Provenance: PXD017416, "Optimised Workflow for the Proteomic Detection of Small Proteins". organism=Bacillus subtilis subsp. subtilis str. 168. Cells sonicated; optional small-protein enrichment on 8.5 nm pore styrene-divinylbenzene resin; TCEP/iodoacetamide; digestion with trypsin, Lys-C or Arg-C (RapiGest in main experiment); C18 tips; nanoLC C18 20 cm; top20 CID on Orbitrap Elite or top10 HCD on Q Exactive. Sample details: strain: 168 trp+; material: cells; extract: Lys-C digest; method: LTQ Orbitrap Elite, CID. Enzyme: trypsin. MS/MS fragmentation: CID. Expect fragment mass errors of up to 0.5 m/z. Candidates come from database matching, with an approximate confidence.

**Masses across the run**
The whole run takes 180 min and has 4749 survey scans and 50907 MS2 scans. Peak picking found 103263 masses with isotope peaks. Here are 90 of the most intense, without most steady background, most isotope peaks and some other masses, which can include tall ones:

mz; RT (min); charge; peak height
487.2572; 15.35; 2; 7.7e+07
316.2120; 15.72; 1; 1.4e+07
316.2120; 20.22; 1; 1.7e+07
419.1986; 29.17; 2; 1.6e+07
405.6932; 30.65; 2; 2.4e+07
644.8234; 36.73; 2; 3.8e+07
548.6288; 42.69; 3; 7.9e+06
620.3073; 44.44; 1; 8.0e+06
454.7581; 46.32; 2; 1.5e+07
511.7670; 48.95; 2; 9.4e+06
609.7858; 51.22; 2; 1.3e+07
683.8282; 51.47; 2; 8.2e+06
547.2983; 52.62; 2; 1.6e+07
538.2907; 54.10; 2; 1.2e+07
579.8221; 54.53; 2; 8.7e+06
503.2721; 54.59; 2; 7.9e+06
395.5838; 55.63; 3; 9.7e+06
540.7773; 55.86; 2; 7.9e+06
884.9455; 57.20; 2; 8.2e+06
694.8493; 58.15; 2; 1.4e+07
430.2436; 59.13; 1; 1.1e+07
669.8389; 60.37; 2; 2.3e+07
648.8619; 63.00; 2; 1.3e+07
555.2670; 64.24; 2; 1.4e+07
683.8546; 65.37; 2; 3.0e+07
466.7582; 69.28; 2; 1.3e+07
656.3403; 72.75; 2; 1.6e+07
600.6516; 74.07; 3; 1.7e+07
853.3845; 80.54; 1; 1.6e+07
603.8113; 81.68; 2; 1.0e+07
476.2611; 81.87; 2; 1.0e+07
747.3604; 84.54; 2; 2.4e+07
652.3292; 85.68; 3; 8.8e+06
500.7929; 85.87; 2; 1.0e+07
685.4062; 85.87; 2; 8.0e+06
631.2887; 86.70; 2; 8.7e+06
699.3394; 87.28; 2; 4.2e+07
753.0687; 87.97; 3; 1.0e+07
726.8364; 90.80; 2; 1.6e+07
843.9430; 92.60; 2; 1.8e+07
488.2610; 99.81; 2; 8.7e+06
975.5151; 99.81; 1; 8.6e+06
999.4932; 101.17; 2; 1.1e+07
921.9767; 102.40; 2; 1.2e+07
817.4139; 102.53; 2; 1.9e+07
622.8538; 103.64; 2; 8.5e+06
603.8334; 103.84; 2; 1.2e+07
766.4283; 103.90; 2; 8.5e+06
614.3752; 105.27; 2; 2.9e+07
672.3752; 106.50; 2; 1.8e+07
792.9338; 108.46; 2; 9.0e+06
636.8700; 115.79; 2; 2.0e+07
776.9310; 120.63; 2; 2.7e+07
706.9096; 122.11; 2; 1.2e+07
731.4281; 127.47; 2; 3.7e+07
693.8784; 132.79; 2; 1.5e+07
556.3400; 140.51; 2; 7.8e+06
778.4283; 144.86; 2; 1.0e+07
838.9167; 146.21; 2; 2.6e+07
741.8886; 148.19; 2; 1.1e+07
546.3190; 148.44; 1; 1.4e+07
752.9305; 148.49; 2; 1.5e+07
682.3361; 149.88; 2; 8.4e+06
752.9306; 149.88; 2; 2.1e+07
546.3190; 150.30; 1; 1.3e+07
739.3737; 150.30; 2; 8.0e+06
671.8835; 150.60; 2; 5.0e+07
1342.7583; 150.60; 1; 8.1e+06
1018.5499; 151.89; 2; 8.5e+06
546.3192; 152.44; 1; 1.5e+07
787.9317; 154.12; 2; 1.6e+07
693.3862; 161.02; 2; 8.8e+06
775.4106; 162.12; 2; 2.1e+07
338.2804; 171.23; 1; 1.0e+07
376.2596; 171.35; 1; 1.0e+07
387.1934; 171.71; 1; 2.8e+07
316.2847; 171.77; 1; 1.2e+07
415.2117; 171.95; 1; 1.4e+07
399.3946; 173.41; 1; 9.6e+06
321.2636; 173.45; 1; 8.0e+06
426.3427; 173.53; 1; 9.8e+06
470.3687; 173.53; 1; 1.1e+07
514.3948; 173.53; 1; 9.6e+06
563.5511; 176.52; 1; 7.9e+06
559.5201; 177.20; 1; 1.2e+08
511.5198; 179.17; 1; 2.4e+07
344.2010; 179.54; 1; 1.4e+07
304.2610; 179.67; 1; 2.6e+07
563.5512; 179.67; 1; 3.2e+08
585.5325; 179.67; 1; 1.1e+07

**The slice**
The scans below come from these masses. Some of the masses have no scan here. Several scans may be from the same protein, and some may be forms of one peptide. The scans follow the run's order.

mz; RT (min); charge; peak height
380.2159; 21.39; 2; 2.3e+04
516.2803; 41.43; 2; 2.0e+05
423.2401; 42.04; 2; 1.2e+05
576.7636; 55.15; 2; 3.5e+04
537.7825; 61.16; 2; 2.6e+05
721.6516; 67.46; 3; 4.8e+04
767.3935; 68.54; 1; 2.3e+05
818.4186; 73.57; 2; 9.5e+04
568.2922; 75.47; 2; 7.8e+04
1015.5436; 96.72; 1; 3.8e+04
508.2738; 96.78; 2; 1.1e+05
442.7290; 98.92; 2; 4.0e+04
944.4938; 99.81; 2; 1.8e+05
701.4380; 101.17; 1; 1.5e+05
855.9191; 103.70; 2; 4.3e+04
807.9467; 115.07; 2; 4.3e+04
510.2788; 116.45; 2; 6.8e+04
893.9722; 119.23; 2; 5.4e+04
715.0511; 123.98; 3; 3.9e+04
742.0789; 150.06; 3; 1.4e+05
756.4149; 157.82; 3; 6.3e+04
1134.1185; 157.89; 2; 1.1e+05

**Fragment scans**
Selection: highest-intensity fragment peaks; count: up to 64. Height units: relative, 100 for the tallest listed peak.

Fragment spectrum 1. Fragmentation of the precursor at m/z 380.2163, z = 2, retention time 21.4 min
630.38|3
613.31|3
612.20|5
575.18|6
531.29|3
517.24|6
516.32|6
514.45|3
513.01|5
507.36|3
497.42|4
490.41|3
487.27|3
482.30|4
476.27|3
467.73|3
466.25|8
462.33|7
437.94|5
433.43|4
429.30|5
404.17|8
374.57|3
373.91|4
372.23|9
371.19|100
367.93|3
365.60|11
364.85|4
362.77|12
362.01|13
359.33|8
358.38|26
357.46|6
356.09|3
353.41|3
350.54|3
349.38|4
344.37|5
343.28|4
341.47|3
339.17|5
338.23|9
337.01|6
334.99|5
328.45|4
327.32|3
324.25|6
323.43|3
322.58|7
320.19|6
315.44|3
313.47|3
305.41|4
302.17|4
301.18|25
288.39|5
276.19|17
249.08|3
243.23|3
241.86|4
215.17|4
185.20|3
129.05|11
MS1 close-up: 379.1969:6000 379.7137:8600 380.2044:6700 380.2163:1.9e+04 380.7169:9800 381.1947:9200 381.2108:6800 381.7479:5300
Proposed peptide: unassigned

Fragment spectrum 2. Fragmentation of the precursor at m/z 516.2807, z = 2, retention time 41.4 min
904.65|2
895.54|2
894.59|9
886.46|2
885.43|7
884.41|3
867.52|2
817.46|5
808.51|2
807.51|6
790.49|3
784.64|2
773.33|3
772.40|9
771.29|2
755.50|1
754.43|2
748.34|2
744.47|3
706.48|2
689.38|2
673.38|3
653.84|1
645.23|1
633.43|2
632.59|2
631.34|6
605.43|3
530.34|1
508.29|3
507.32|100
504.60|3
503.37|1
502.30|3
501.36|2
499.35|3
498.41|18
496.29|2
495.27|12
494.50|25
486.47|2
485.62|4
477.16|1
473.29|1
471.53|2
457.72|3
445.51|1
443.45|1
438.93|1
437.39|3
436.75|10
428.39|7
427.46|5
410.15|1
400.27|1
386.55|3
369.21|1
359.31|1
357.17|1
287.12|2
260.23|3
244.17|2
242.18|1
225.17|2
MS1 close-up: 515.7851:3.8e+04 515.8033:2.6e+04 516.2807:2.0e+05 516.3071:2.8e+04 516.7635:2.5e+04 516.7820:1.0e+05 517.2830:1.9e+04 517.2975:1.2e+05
Proposed peptide: HSSDFVVIK
Confidence: 0.98
Not ruled out: none found
From: Transcription attenuation protein MtrB (mtrB, P19466)
Annotated peaks: 260.23 y2+, 605.43 y5+, 807.51 y7+, 894.59 y8+, 673.38 b6+, 772.40 b7+, 885.43 b8+, 790.49 y7-NH3+, 754.43 b7-H2O+, 507.32 precursor-H2O++, 755.50 b7-H2O+ 13C, 773.33 b7+ 13C, 808.51 y7+ 13C, 886.46 b8+ 13C, 895.54 y8+ 13C

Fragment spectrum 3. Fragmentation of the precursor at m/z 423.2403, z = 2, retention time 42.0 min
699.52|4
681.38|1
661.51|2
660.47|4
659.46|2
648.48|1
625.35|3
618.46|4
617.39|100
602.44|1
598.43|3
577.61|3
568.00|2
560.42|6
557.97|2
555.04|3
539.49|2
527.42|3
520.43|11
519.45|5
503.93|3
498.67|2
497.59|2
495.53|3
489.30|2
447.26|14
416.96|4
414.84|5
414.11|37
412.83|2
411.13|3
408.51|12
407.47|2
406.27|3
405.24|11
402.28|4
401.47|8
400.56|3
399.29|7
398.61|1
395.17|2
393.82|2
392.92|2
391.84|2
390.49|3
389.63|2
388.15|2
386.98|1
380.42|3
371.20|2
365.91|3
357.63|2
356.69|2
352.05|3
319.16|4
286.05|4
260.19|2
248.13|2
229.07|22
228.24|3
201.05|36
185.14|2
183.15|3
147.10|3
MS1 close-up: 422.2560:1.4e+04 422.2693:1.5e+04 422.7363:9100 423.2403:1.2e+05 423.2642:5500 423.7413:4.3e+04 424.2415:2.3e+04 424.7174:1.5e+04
Proposed peptide: DLGLQATK
Confidence: 0.99
Not ruled out: none found
From: Iron(3+)-hydroxamate-binding protein FhuD (fhuD, P37580)
Annotated peaks: 147.10 y1+, 248.13 y2+, 319.16 y3+, 447.26 y4+, 560.42 y5+, 617.39 y6+, 229.07 b2+, 286.05 b3+, 399.29 b4+, 527.42 b5+, 598.43 b6+, 699.52 b7+, 201.05 a2+, 414.11 precursor-H2O++, 618.46 y6+ 13C

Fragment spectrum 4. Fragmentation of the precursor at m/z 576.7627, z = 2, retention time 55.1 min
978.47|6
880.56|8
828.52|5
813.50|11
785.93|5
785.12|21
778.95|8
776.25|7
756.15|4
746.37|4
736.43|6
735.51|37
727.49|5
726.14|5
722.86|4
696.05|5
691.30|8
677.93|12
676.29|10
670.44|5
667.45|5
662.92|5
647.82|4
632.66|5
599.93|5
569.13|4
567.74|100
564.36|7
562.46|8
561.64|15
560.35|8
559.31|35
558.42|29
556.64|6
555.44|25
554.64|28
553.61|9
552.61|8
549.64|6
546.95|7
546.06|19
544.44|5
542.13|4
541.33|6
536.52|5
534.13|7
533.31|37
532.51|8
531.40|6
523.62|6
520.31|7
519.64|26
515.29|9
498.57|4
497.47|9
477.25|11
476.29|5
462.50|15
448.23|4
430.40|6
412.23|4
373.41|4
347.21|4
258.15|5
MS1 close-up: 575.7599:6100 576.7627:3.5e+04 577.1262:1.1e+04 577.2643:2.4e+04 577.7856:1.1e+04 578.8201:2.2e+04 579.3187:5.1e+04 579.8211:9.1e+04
Proposed peptide: no peptide assigned

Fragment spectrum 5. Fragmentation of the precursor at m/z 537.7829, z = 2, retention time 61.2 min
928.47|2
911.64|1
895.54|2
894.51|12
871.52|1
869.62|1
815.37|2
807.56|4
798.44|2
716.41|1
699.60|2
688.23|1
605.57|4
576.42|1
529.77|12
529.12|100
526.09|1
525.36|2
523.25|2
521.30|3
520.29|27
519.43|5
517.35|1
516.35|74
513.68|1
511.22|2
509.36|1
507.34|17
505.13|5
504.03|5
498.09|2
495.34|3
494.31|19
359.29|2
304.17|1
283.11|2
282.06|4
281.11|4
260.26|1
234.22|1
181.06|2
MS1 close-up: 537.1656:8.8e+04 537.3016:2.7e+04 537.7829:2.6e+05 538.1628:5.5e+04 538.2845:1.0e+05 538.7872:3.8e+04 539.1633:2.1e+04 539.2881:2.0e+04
Relative to scan 2, this peptide measures about 43.00 Da heavier. Shared peaks include that scan's y5+, y7+ and y8+. Shifted by that mass: scan 2's b7+ to 815.37, b8+ to 928.47.
Proposed peptide: (carb)-HSSDFVVIK
Confidence: 0.75
Not ruled out: another sequence or form 0.25
From: Transcription attenuation protein MtrB (mtrB, P19466), if the peptide is right
Annotated peaks: 359.29 y3+, 605.57 y5+, 807.56 y7+, 894.51 y8+, 815.37 b7+, 928.47 b8+, 529.12 precursor-H2O++, 895.54 y8+ 13C

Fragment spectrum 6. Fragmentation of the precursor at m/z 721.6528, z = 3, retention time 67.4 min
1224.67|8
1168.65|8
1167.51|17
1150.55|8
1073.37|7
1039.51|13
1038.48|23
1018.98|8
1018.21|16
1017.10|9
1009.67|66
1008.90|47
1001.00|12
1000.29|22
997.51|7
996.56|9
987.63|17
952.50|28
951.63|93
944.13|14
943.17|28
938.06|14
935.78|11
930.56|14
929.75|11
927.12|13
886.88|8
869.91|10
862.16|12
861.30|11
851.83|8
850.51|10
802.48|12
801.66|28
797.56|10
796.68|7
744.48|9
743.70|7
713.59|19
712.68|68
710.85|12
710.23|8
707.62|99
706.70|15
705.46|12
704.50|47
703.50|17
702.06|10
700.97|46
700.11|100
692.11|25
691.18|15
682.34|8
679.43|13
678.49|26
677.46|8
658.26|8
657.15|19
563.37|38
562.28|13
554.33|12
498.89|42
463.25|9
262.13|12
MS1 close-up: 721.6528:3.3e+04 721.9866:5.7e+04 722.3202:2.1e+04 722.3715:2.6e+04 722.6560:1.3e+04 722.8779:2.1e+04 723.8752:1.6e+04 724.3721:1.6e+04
Proposed peptide: (carb)-SYMTQRLDEYRDGNEDK
Confidence: 0.85
Not ruled out: another sequence or form 0.15
From: Formyltetrahydrofolate deformylase (purU, O34990)
Annotated peaks: 262.13 y2+, 562.28 y5+, 996.56 y8+, 498.89 y8++, 563.37 y9++, 869.91 y14++, 935.78 y15++, 1017.10 y16++, 678.49 y16+++, 1038.48 b8+, 1167.51 b9+, 743.70 b11++, 801.66 b12++, 886.88 b14++, 951.63 b15++, 1008.90 b16++, 997.51 y8+ 13C, 1039.51 b8+ 13C, 1168.65 b9+ 13C

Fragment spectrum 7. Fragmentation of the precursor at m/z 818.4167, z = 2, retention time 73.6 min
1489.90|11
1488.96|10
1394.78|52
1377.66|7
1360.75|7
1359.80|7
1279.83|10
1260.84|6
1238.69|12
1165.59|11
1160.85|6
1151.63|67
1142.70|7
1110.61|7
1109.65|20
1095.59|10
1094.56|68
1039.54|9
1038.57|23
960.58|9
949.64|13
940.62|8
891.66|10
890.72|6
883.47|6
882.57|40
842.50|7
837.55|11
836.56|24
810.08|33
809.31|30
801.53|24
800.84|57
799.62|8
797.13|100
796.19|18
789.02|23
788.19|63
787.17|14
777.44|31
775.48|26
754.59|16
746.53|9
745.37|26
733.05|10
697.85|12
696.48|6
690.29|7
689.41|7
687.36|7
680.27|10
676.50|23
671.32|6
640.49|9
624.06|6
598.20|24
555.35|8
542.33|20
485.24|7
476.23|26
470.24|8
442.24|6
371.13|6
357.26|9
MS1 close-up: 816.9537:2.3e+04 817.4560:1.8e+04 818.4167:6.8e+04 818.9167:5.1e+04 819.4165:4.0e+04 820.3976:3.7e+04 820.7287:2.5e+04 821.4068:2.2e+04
Proposed peptide: (cam)-AIDQGPGYTSISLEK
Confidence: 0.75
Not ruled out: another sequence or form 0.25
From: Iron(3+)-hydroxamate-binding protein FhuD (fhuD, P37580), if the peptide is right
Annotated peaks: 476.23 y4+, 676.50 y6+, 777.44 y7+, 940.62 y8+, 1094.56 y10+, 1151.63 y11+, 1279.83 y12+, 640.49 y12++, 1394.78 y13+, 697.85 y13++, 754.59 y14++, 357.26 b3+, 485.24 b4+, 542.33 b5+, 696.48 b7+, 960.58 b9+, 1360.75 b13+, 1377.66 y13-NH3+, 842.50 b8-NH3+, 1142.70 b11-H2O+, 809.31 precursor-H2O++, 1095.59 y10+ 13C

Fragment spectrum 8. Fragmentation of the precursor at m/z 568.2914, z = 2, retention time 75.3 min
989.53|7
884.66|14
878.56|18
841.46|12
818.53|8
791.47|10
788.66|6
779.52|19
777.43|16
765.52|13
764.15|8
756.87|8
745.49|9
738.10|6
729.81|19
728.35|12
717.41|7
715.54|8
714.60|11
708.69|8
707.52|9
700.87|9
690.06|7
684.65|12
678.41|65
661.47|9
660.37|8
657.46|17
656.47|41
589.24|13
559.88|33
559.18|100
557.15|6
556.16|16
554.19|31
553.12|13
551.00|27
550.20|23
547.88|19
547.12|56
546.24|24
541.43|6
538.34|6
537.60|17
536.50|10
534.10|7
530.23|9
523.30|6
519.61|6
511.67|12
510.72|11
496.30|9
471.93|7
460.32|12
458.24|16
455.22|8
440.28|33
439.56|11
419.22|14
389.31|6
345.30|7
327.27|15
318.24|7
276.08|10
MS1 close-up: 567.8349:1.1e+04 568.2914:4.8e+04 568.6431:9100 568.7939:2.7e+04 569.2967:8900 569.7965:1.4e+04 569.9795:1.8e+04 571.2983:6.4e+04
Proposed peptide: (carb)-TISIMQTNGK
Confidence: 0.90
Not ruled out: none found
From: Iron(3+)-hydroxamate-binding protein FhuD (fhuD, P37580)
Annotated peaks: 318.24 y3+, 419.22 y4+, 547.12 y5+, 678.41 y6+, 791.47 y7+, 878.56 y8+, 496.30 y9++, 345.30 b3+, 458.24 b4+, 589.24 b5+, 717.41 b6+, 818.53 b7+, 989.53 b9+, 530.23 y5-NH3+, 660.37 y6-H2O+, 327.27 b3-H2O+, 559.18 precursor-H2O++

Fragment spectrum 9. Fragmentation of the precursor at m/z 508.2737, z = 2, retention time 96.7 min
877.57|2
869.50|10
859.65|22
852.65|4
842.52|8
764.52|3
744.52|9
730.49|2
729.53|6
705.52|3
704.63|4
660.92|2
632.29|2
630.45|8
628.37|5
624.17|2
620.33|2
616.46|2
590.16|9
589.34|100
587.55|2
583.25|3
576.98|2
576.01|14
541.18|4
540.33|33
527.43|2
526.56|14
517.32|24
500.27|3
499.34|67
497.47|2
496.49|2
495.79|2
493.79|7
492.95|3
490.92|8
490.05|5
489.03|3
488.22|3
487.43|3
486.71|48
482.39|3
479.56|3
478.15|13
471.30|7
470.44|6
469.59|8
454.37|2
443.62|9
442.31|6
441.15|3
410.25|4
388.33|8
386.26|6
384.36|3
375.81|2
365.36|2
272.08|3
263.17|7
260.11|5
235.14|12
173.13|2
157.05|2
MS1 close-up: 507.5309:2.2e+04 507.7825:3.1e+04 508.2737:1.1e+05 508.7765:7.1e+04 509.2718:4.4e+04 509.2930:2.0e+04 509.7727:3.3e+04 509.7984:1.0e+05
Proposed peptide: (carb)-LDNIEQLK
Confidence: 0.90
Not ruled out: none found
From: Iron(3+)-hydroxamate-binding protein FhuD (fhuD, P37580)
Annotated peaks: 388.33 y3+, 517.32 y4+, 630.45 y5+, 744.52 y6+, 859.65 y7+, 386.26 b3+, 628.37 b5+, 869.50 b7+, 842.52 y7-NH3+, 482.39 b4-NH3+, 471.30 a4+

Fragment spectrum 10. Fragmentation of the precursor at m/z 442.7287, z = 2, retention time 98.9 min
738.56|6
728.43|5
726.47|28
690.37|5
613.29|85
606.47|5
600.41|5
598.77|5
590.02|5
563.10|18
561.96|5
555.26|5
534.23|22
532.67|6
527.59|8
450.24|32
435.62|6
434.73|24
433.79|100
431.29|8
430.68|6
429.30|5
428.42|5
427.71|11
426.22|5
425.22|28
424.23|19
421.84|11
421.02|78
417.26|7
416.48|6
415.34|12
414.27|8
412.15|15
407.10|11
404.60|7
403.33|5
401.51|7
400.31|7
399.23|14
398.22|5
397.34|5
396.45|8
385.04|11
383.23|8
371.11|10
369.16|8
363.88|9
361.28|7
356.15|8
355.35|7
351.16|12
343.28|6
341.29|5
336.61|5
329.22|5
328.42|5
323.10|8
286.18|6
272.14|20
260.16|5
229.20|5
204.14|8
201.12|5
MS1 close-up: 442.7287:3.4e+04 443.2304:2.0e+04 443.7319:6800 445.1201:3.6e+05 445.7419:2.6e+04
Proposed peptide: (carb)-DIYVFGK
Confidence: 0.80
Not ruled out: another sequence or form 0.20
From: Iron(3+)-hydroxamate-binding protein FhuD (fhuD, P37580), if the peptide is right
Annotated peaks: 204.14 y2+, 351.16 y3+, 450.24 y4+, 613.29 y5+, 726.47 y6+, 363.88 y6++, 272.14 b2+, 534.23 b4+, 407.10 a3+, 433.79 precursor-H2O++

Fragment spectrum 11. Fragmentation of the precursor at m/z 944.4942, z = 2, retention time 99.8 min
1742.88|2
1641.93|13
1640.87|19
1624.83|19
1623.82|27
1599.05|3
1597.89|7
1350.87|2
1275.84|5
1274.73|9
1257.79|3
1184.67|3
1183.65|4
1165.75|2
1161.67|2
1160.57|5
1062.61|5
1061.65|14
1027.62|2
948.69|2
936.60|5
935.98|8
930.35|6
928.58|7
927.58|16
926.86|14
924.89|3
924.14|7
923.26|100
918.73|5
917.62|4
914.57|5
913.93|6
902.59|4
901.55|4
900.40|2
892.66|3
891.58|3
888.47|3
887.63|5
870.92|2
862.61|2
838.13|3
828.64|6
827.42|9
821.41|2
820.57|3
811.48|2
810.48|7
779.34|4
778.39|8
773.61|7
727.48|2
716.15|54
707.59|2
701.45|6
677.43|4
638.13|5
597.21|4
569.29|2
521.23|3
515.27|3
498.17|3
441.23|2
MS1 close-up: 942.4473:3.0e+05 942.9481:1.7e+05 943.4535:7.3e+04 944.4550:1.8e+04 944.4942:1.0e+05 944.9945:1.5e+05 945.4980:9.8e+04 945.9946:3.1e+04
Proposed peptide: (carb)-AVEDGVNVIGLTRGTDTK
Confidence: 0.85
Not ruled out: another sequence or form 0.15
From: Transcription attenuation protein MtrB (mtrB, P19466)
Annotated peaks: 521.23 y5+, 677.43 y6+, 778.39 y7+, 891.58 y8+, 1061.65 y10+, 1160.57 y11+, 1274.73 y12+, 638.13 y12++, 716.15 y14++, 773.61 y15++, 838.13 y16++, 887.63 y17++, 515.27 b5+, 827.42 b8+, 1640.87 b16+, 1257.79 y12-NH3+, 498.17 b5-NH3+, 810.48 b8-NH3+, 1623.82 b16-NH3+, 1183.65 a12+, 779.34 y7+ 13C, 811.48 b8-NH3+ 13C, 1062.61 y10+ 13C, 1161.67 y11+ 13C, 1275.84 y12+ 13C, 1624.83 b16-NH3+ 13C, 1641.93 b16+ 13C

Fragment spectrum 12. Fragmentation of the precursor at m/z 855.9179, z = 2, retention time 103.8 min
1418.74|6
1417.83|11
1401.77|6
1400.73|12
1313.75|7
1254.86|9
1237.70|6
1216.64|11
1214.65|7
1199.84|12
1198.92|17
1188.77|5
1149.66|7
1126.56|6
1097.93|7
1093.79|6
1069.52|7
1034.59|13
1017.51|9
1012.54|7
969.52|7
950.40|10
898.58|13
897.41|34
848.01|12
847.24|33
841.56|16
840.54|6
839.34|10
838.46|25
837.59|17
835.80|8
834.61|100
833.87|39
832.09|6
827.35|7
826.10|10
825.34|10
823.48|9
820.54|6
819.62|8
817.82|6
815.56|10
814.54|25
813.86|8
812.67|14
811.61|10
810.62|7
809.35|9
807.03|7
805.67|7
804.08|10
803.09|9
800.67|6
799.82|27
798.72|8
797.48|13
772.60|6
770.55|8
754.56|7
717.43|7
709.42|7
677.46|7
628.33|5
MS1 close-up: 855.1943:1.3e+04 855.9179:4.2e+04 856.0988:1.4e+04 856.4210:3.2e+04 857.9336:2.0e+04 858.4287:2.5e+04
Proposed peptide: (carb)-RVVVMADGYYGYFK
Confidence: 0.85
Not ruled out: another sequence or form 0.15
From: Iron(3+)-hydroxamate-binding protein FhuD (fhuD, P37580)
Annotated peaks: 677.46 y5+, 897.41 y7+, 1012.54 y8+, 1214.65 y10+, 1313.75 y11+, 628.33 b5+, 814.54 b7+, 1034.59 b9+, 1254.86 b11+, 1417.83 b12+, 823.48 y6-NH3+, 797.48 b7-NH3+, 1017.51 b9-NH3+, 1237.70 b11-NH3+, 1400.73 b12-NH3+, 847.24 precursor-H2O++, 815.56 b7+ 13C, 898.58 y7+ 13C, 1401.77 b12-NH3+ 13C, 1418.74 b12+ 13C

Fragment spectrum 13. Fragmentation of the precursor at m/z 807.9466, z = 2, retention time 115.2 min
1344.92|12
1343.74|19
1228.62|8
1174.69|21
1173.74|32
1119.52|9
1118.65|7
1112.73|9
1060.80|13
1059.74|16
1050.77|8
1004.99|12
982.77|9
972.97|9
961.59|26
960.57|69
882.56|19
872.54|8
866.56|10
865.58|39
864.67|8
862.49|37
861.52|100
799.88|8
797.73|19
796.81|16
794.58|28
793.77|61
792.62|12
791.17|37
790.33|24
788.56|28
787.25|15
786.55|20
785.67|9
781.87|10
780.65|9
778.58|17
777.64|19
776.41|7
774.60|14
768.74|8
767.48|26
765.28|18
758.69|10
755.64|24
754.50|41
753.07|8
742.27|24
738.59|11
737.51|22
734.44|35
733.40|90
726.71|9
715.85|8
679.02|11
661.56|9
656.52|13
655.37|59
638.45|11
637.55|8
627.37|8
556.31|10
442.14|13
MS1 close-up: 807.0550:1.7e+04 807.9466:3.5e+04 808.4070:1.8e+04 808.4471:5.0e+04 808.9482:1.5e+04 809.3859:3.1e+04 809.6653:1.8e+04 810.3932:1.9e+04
Proposed peptide: (cam)-TLGINVVGAPENVFK
Confidence: 0.35
Not ruled out: another sequence or form 0.65
From: Iron(3+)-hydroxamate-binding protein FhuD (fhuD, P37580), if the peptide is right
Annotated peaks: 733.40 y6+, 861.52 y8+, 960.57 y9+, 1059.74 y10+, 1173.74 y11+, 1343.74 y13+, 556.31 b5+, 655.37 b6+, 754.50 b7+, 882.56 b9+, 638.45 b6-NH3+, 737.51 b7-NH3+, 864.67 b9-H2O+, 627.37 a6+, 656.52 b6+ 13C, 734.44 y6+ 13C, 738.59 b7-NH3+ 13C, 755.64 b7+ 13C, 862.49 y8+ 13C, 1060.80 y10+ 13C, 1174.69 y11+ 13C, 1344.92 y13+ 13C

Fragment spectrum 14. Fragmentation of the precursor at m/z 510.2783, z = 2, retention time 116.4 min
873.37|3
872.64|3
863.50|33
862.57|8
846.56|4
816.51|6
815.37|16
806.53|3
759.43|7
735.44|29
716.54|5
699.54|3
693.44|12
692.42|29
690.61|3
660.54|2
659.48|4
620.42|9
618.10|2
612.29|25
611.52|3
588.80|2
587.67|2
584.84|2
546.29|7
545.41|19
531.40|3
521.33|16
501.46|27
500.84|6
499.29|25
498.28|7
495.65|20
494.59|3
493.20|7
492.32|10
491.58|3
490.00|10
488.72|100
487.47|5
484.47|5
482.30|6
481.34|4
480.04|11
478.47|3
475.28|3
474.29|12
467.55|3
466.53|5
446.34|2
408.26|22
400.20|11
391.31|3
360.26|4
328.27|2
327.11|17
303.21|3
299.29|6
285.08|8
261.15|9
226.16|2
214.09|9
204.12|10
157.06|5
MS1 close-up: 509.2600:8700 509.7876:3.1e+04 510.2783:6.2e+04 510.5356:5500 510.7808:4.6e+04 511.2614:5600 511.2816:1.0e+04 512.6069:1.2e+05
Proposed peptide: (carb)-LGADVLFNK
Confidence: 0.90
Not ruled out: none found
From: Molybdopterin molybdenumtransferase (moeA, O31703)
Annotated peaks: 261.15 y2+, 408.26 y3+, 521.33 y4+, 620.42 y5+, 735.44 y6+, 806.53 y7+, 863.50 y8+, 157.06 b1+, 214.09 b2+, 400.20 b4+, 499.29 b5+, 612.29 b6+, 759.43 b7+, 391.31 y3-NH3+, 481.34 b5-H2O+, 501.46 precursor-H2O++

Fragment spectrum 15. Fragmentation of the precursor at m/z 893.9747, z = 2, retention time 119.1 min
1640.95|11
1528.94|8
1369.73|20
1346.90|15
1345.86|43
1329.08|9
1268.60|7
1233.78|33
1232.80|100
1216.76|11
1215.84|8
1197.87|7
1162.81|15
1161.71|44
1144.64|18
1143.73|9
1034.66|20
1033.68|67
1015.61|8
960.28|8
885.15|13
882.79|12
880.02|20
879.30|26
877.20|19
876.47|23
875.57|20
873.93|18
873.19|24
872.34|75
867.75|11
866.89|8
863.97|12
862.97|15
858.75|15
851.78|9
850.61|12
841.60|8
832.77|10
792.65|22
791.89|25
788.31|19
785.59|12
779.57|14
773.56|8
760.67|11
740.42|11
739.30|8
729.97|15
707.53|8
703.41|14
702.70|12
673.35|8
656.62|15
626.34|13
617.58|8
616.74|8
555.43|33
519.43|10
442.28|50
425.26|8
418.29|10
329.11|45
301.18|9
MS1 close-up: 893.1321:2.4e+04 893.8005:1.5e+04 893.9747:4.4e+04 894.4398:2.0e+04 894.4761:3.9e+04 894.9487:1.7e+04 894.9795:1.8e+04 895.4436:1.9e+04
Proposed peptide: (carb)-GEVIIAQFTEHTSAIK
Confidence: 0.90
Not ruled out: none found
From: Transcription attenuation protein MtrB (mtrB, P19466)
Annotated peaks: 418.29 y4+, 519.43 y5+, 656.62 y6+, 785.59 y7+, 1033.68 y9+, 1161.71 y10+, 1232.80 y11+, 616.74 y11++, 1345.86 y12+, 673.35 y12++, 729.97 y13++, 779.57 y14++, 329.11 b3+, 442.28 b4+, 555.43 b5+, 626.34 b6+, 1268.60 b11+, 1369.73 b12+, 1640.95 b15+, 1015.61 y9-H2O+, 1143.73 y10-H2O+, 1144.64 y10-NH3+, 1215.84 y11-NH3+, 301.18 a3+, 885.15 precursor-H2O++, 1034.66 y9+ 13C, 1162.81 y10+ 13C, 1233.78 y11+ 13C, 1346.90 y12+ 13C

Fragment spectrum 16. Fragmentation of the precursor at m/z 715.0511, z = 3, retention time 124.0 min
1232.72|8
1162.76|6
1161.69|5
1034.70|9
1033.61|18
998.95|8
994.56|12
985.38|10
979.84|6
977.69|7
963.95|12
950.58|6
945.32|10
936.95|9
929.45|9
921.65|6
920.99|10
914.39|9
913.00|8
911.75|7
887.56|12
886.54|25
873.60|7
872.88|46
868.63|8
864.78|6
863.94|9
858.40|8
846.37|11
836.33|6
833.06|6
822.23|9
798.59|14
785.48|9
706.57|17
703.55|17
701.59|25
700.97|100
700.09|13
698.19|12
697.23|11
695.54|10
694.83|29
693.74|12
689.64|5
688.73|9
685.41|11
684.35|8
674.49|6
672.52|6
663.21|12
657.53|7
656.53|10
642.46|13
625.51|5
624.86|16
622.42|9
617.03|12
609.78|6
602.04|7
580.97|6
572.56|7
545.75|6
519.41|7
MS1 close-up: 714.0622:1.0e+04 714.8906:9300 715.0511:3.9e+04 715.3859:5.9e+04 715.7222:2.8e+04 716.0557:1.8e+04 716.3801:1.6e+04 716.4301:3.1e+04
Relative to scan 15, this peptide measures about 356.20 Da heavier. Shared peaks include that scan's y5+, y6+, y7+, y9+, y10+, y11+ and y11++. Moved by the same mass: scan 15's b3+ to 685.41 (b6+ here), b4+ to 798.59 (b7+ here).
Proposed peptide: (carb)-LDKGEVIIAQFTEHTSAIK
Confidence: 0.75
Not ruled out: another sequence or form 0.25
From: Transcription attenuation protein MtrB (mtrB, P19466), if the peptide is right
Annotated peaks: 519.41 y5+, 656.53 y6+, 785.48 y7+, 886.54 y8+, 1033.61 y9+, 1161.69 y10+, 1232.72 y11+, 617.03 y11++, 872.88 y16++, 685.41 b6+, 798.59 b7+, 887.56 y8+ 13C, 1034.70 y9+ 13C

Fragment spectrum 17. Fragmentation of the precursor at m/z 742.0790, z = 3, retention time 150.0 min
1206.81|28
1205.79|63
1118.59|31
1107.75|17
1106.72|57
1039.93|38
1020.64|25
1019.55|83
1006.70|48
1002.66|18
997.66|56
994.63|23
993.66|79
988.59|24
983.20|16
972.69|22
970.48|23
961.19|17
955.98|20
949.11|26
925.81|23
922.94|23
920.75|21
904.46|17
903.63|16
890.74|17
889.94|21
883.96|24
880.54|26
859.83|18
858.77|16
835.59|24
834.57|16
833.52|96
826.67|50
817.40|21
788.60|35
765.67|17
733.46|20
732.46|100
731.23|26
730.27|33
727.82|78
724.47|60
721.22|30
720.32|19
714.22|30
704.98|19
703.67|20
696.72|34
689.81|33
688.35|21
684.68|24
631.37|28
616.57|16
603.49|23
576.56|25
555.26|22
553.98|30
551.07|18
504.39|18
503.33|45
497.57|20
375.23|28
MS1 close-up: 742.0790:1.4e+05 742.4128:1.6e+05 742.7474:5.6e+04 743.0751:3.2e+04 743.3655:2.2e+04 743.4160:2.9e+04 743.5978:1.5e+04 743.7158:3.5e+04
Proposed peptide: VIDLNPDLIIVWTTQGADIK
Confidence: 0.99
Not ruled out: none found
From: Iron(3+)-hydroxamate-binding protein FhuD (fhuD, P37580)
Annotated peaks: 375.23 y3+, 503.33 y5+, 631.37 y6+, 732.46 y7+, 833.52 y8+, 1019.55 y9+, 1118.59 y10+, 616.57 y11++, 835.59 y15++, 949.11 y17++, 1006.70 y18++, 880.54 b8+, 993.66 b9+, 1106.72 b10+, 553.98 b10++, 1205.79 b11+, 603.49 b11++, 696.72 b12++, 925.81 b17++, 983.20 b18++, 1039.93 b19++, 788.60 b14-H2O++, 504.39 y5+ 13C, 733.46 y7+ 13C, 834.57 y8+ 13C, 994.63 b9+ 13C, 1020.64 y9+ 13C, 1107.75 b10+ 13C, 1206.81 b11+ 13C

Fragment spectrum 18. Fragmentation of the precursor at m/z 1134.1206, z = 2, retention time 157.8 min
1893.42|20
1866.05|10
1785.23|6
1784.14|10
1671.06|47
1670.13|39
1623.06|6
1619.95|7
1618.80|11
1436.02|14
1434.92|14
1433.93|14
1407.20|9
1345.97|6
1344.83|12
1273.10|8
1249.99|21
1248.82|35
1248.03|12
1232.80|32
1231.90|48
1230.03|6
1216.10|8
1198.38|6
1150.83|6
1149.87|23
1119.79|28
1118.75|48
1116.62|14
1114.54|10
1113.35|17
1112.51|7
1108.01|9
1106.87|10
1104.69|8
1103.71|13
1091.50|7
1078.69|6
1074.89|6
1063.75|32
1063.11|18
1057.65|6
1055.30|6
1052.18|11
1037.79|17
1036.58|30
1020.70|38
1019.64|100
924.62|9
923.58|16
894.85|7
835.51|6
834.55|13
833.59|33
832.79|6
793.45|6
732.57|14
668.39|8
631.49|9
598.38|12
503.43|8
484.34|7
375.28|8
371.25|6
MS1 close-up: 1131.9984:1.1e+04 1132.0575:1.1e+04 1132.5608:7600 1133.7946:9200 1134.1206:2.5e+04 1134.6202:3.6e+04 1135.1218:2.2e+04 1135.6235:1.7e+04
Relative to scan 17, this peptide measures about 43.01 Da heavier. Shared peaks include scan 17's y3+, y5+, y6+, y7+, y8+, y9+ and y10+. Shifted by that mass: that scan's b8+ to 923.58, b9+ to 1036.58, b10+ to 1149.87, b11+ to 1248.82.
Proposed peptide: (carb)-VIDLNPDLIIVWTTQGADIK
Confidence: 0.90
Not ruled out: none found
From: Iron(3+)-hydroxamate-binding protein FhuD (fhuD, P37580)
Annotated peaks: 375.28 y3+, 503.43 y5+, 631.49 y6+, 732.57 y7+, 833.59 y8+, 1019.64 y9+, 1118.75 y10+, 1231.90 y11+, 1344.83 y12+, 1670.13 y15+, 1784.14 y16+, 1063.11 y19++, 371.25 b3+, 484.34 b4+, 598.38 b5+, 923.58 b8+, 1036.58 b9+, 1149.87 b10+, 1248.82 b11+, 1434.92 b12+, 793.45 b7-NH3+, 834.55 y8+ 13C, 924.62 b8+ 13C, 1020.70 y9+ 13C, 1119.79 y10+ 13C, 1150.83 b10+ 13C, 1232.80 y11+ 13C, 1249.99 b11+ 13C, 1345.97 y12+ 13C, 1436.02 b12+ 13C, 1671.06 y15+ 13C, 1785.23 y16+ 13C

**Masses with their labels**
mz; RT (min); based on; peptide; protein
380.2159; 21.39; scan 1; unassigned; -
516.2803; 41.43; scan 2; HSSDFVVIK; mtrB
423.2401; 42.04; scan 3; DLGLQATK; fhuD
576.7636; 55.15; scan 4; unassigned; -
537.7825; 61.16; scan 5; (carb)-HSSDFVVIK (uncertain); mtrB, if the peptide is right
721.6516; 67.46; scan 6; (carb)-SYMTQRLDEYRDGNEDK; purU
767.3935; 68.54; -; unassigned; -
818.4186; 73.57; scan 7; (cam)-AIDQGPGYTSISLEK (uncertain); fhuD, if the peptide is right
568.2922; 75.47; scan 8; (carb)-TISIMQTNGK; fhuD
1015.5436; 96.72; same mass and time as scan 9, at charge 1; (carb)-LDNIEQLK; fhuD
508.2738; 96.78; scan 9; (carb)-LDNIEQLK; fhuD
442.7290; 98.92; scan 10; (carb)-DIYVFGK (uncertain); fhuD, if the peptide is right
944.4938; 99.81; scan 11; (carb)-AVEDGVNVIGLTRGTDTK; mtrB
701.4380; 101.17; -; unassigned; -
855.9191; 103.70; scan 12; (carb)-RVVVMADGYYGYFK; fhuD
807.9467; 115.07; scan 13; (cam)-TLGINVVGAPENVFK (only a guess); fhuD, if the peptide is right
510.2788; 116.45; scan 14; (carb)-LGADVLFNK; moeA
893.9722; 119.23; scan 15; (carb)-GEVIIAQFTEHTSAIK; mtrB
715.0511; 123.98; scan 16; (carb)-LDKGEVIIAQFTEHTSAIK (uncertain); mtrB, if the peptide is right
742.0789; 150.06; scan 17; VIDLNPDLIIVWTTQGADIK; fhuD
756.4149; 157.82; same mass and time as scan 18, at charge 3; (carb)-VIDLNPDLIIVWTTQGADIK; fhuD
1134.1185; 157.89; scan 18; (carb)-VIDLNPDLIIVWTTQGADIK; fhuD

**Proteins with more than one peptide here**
- Scans 2, 11 and 15: 3 peptides of Transcription attenuation protein MtrB (mtrB, P19466). These scans cover residues 5-31 and 41-56 of its 75 residues. Scans 5 and 16 may belong here too.
- Scans 3, 8, 9, 12, 17 and 18: 5 peptides of Iron(3+)-hydroxamate-binding protein FhuD (fhuD, P37580). These scans cover residues 60-73, 111-130, 146-153, 191-200 and 219-226 of its 315 residues. Scans 7, 10 and 13 may belong here too.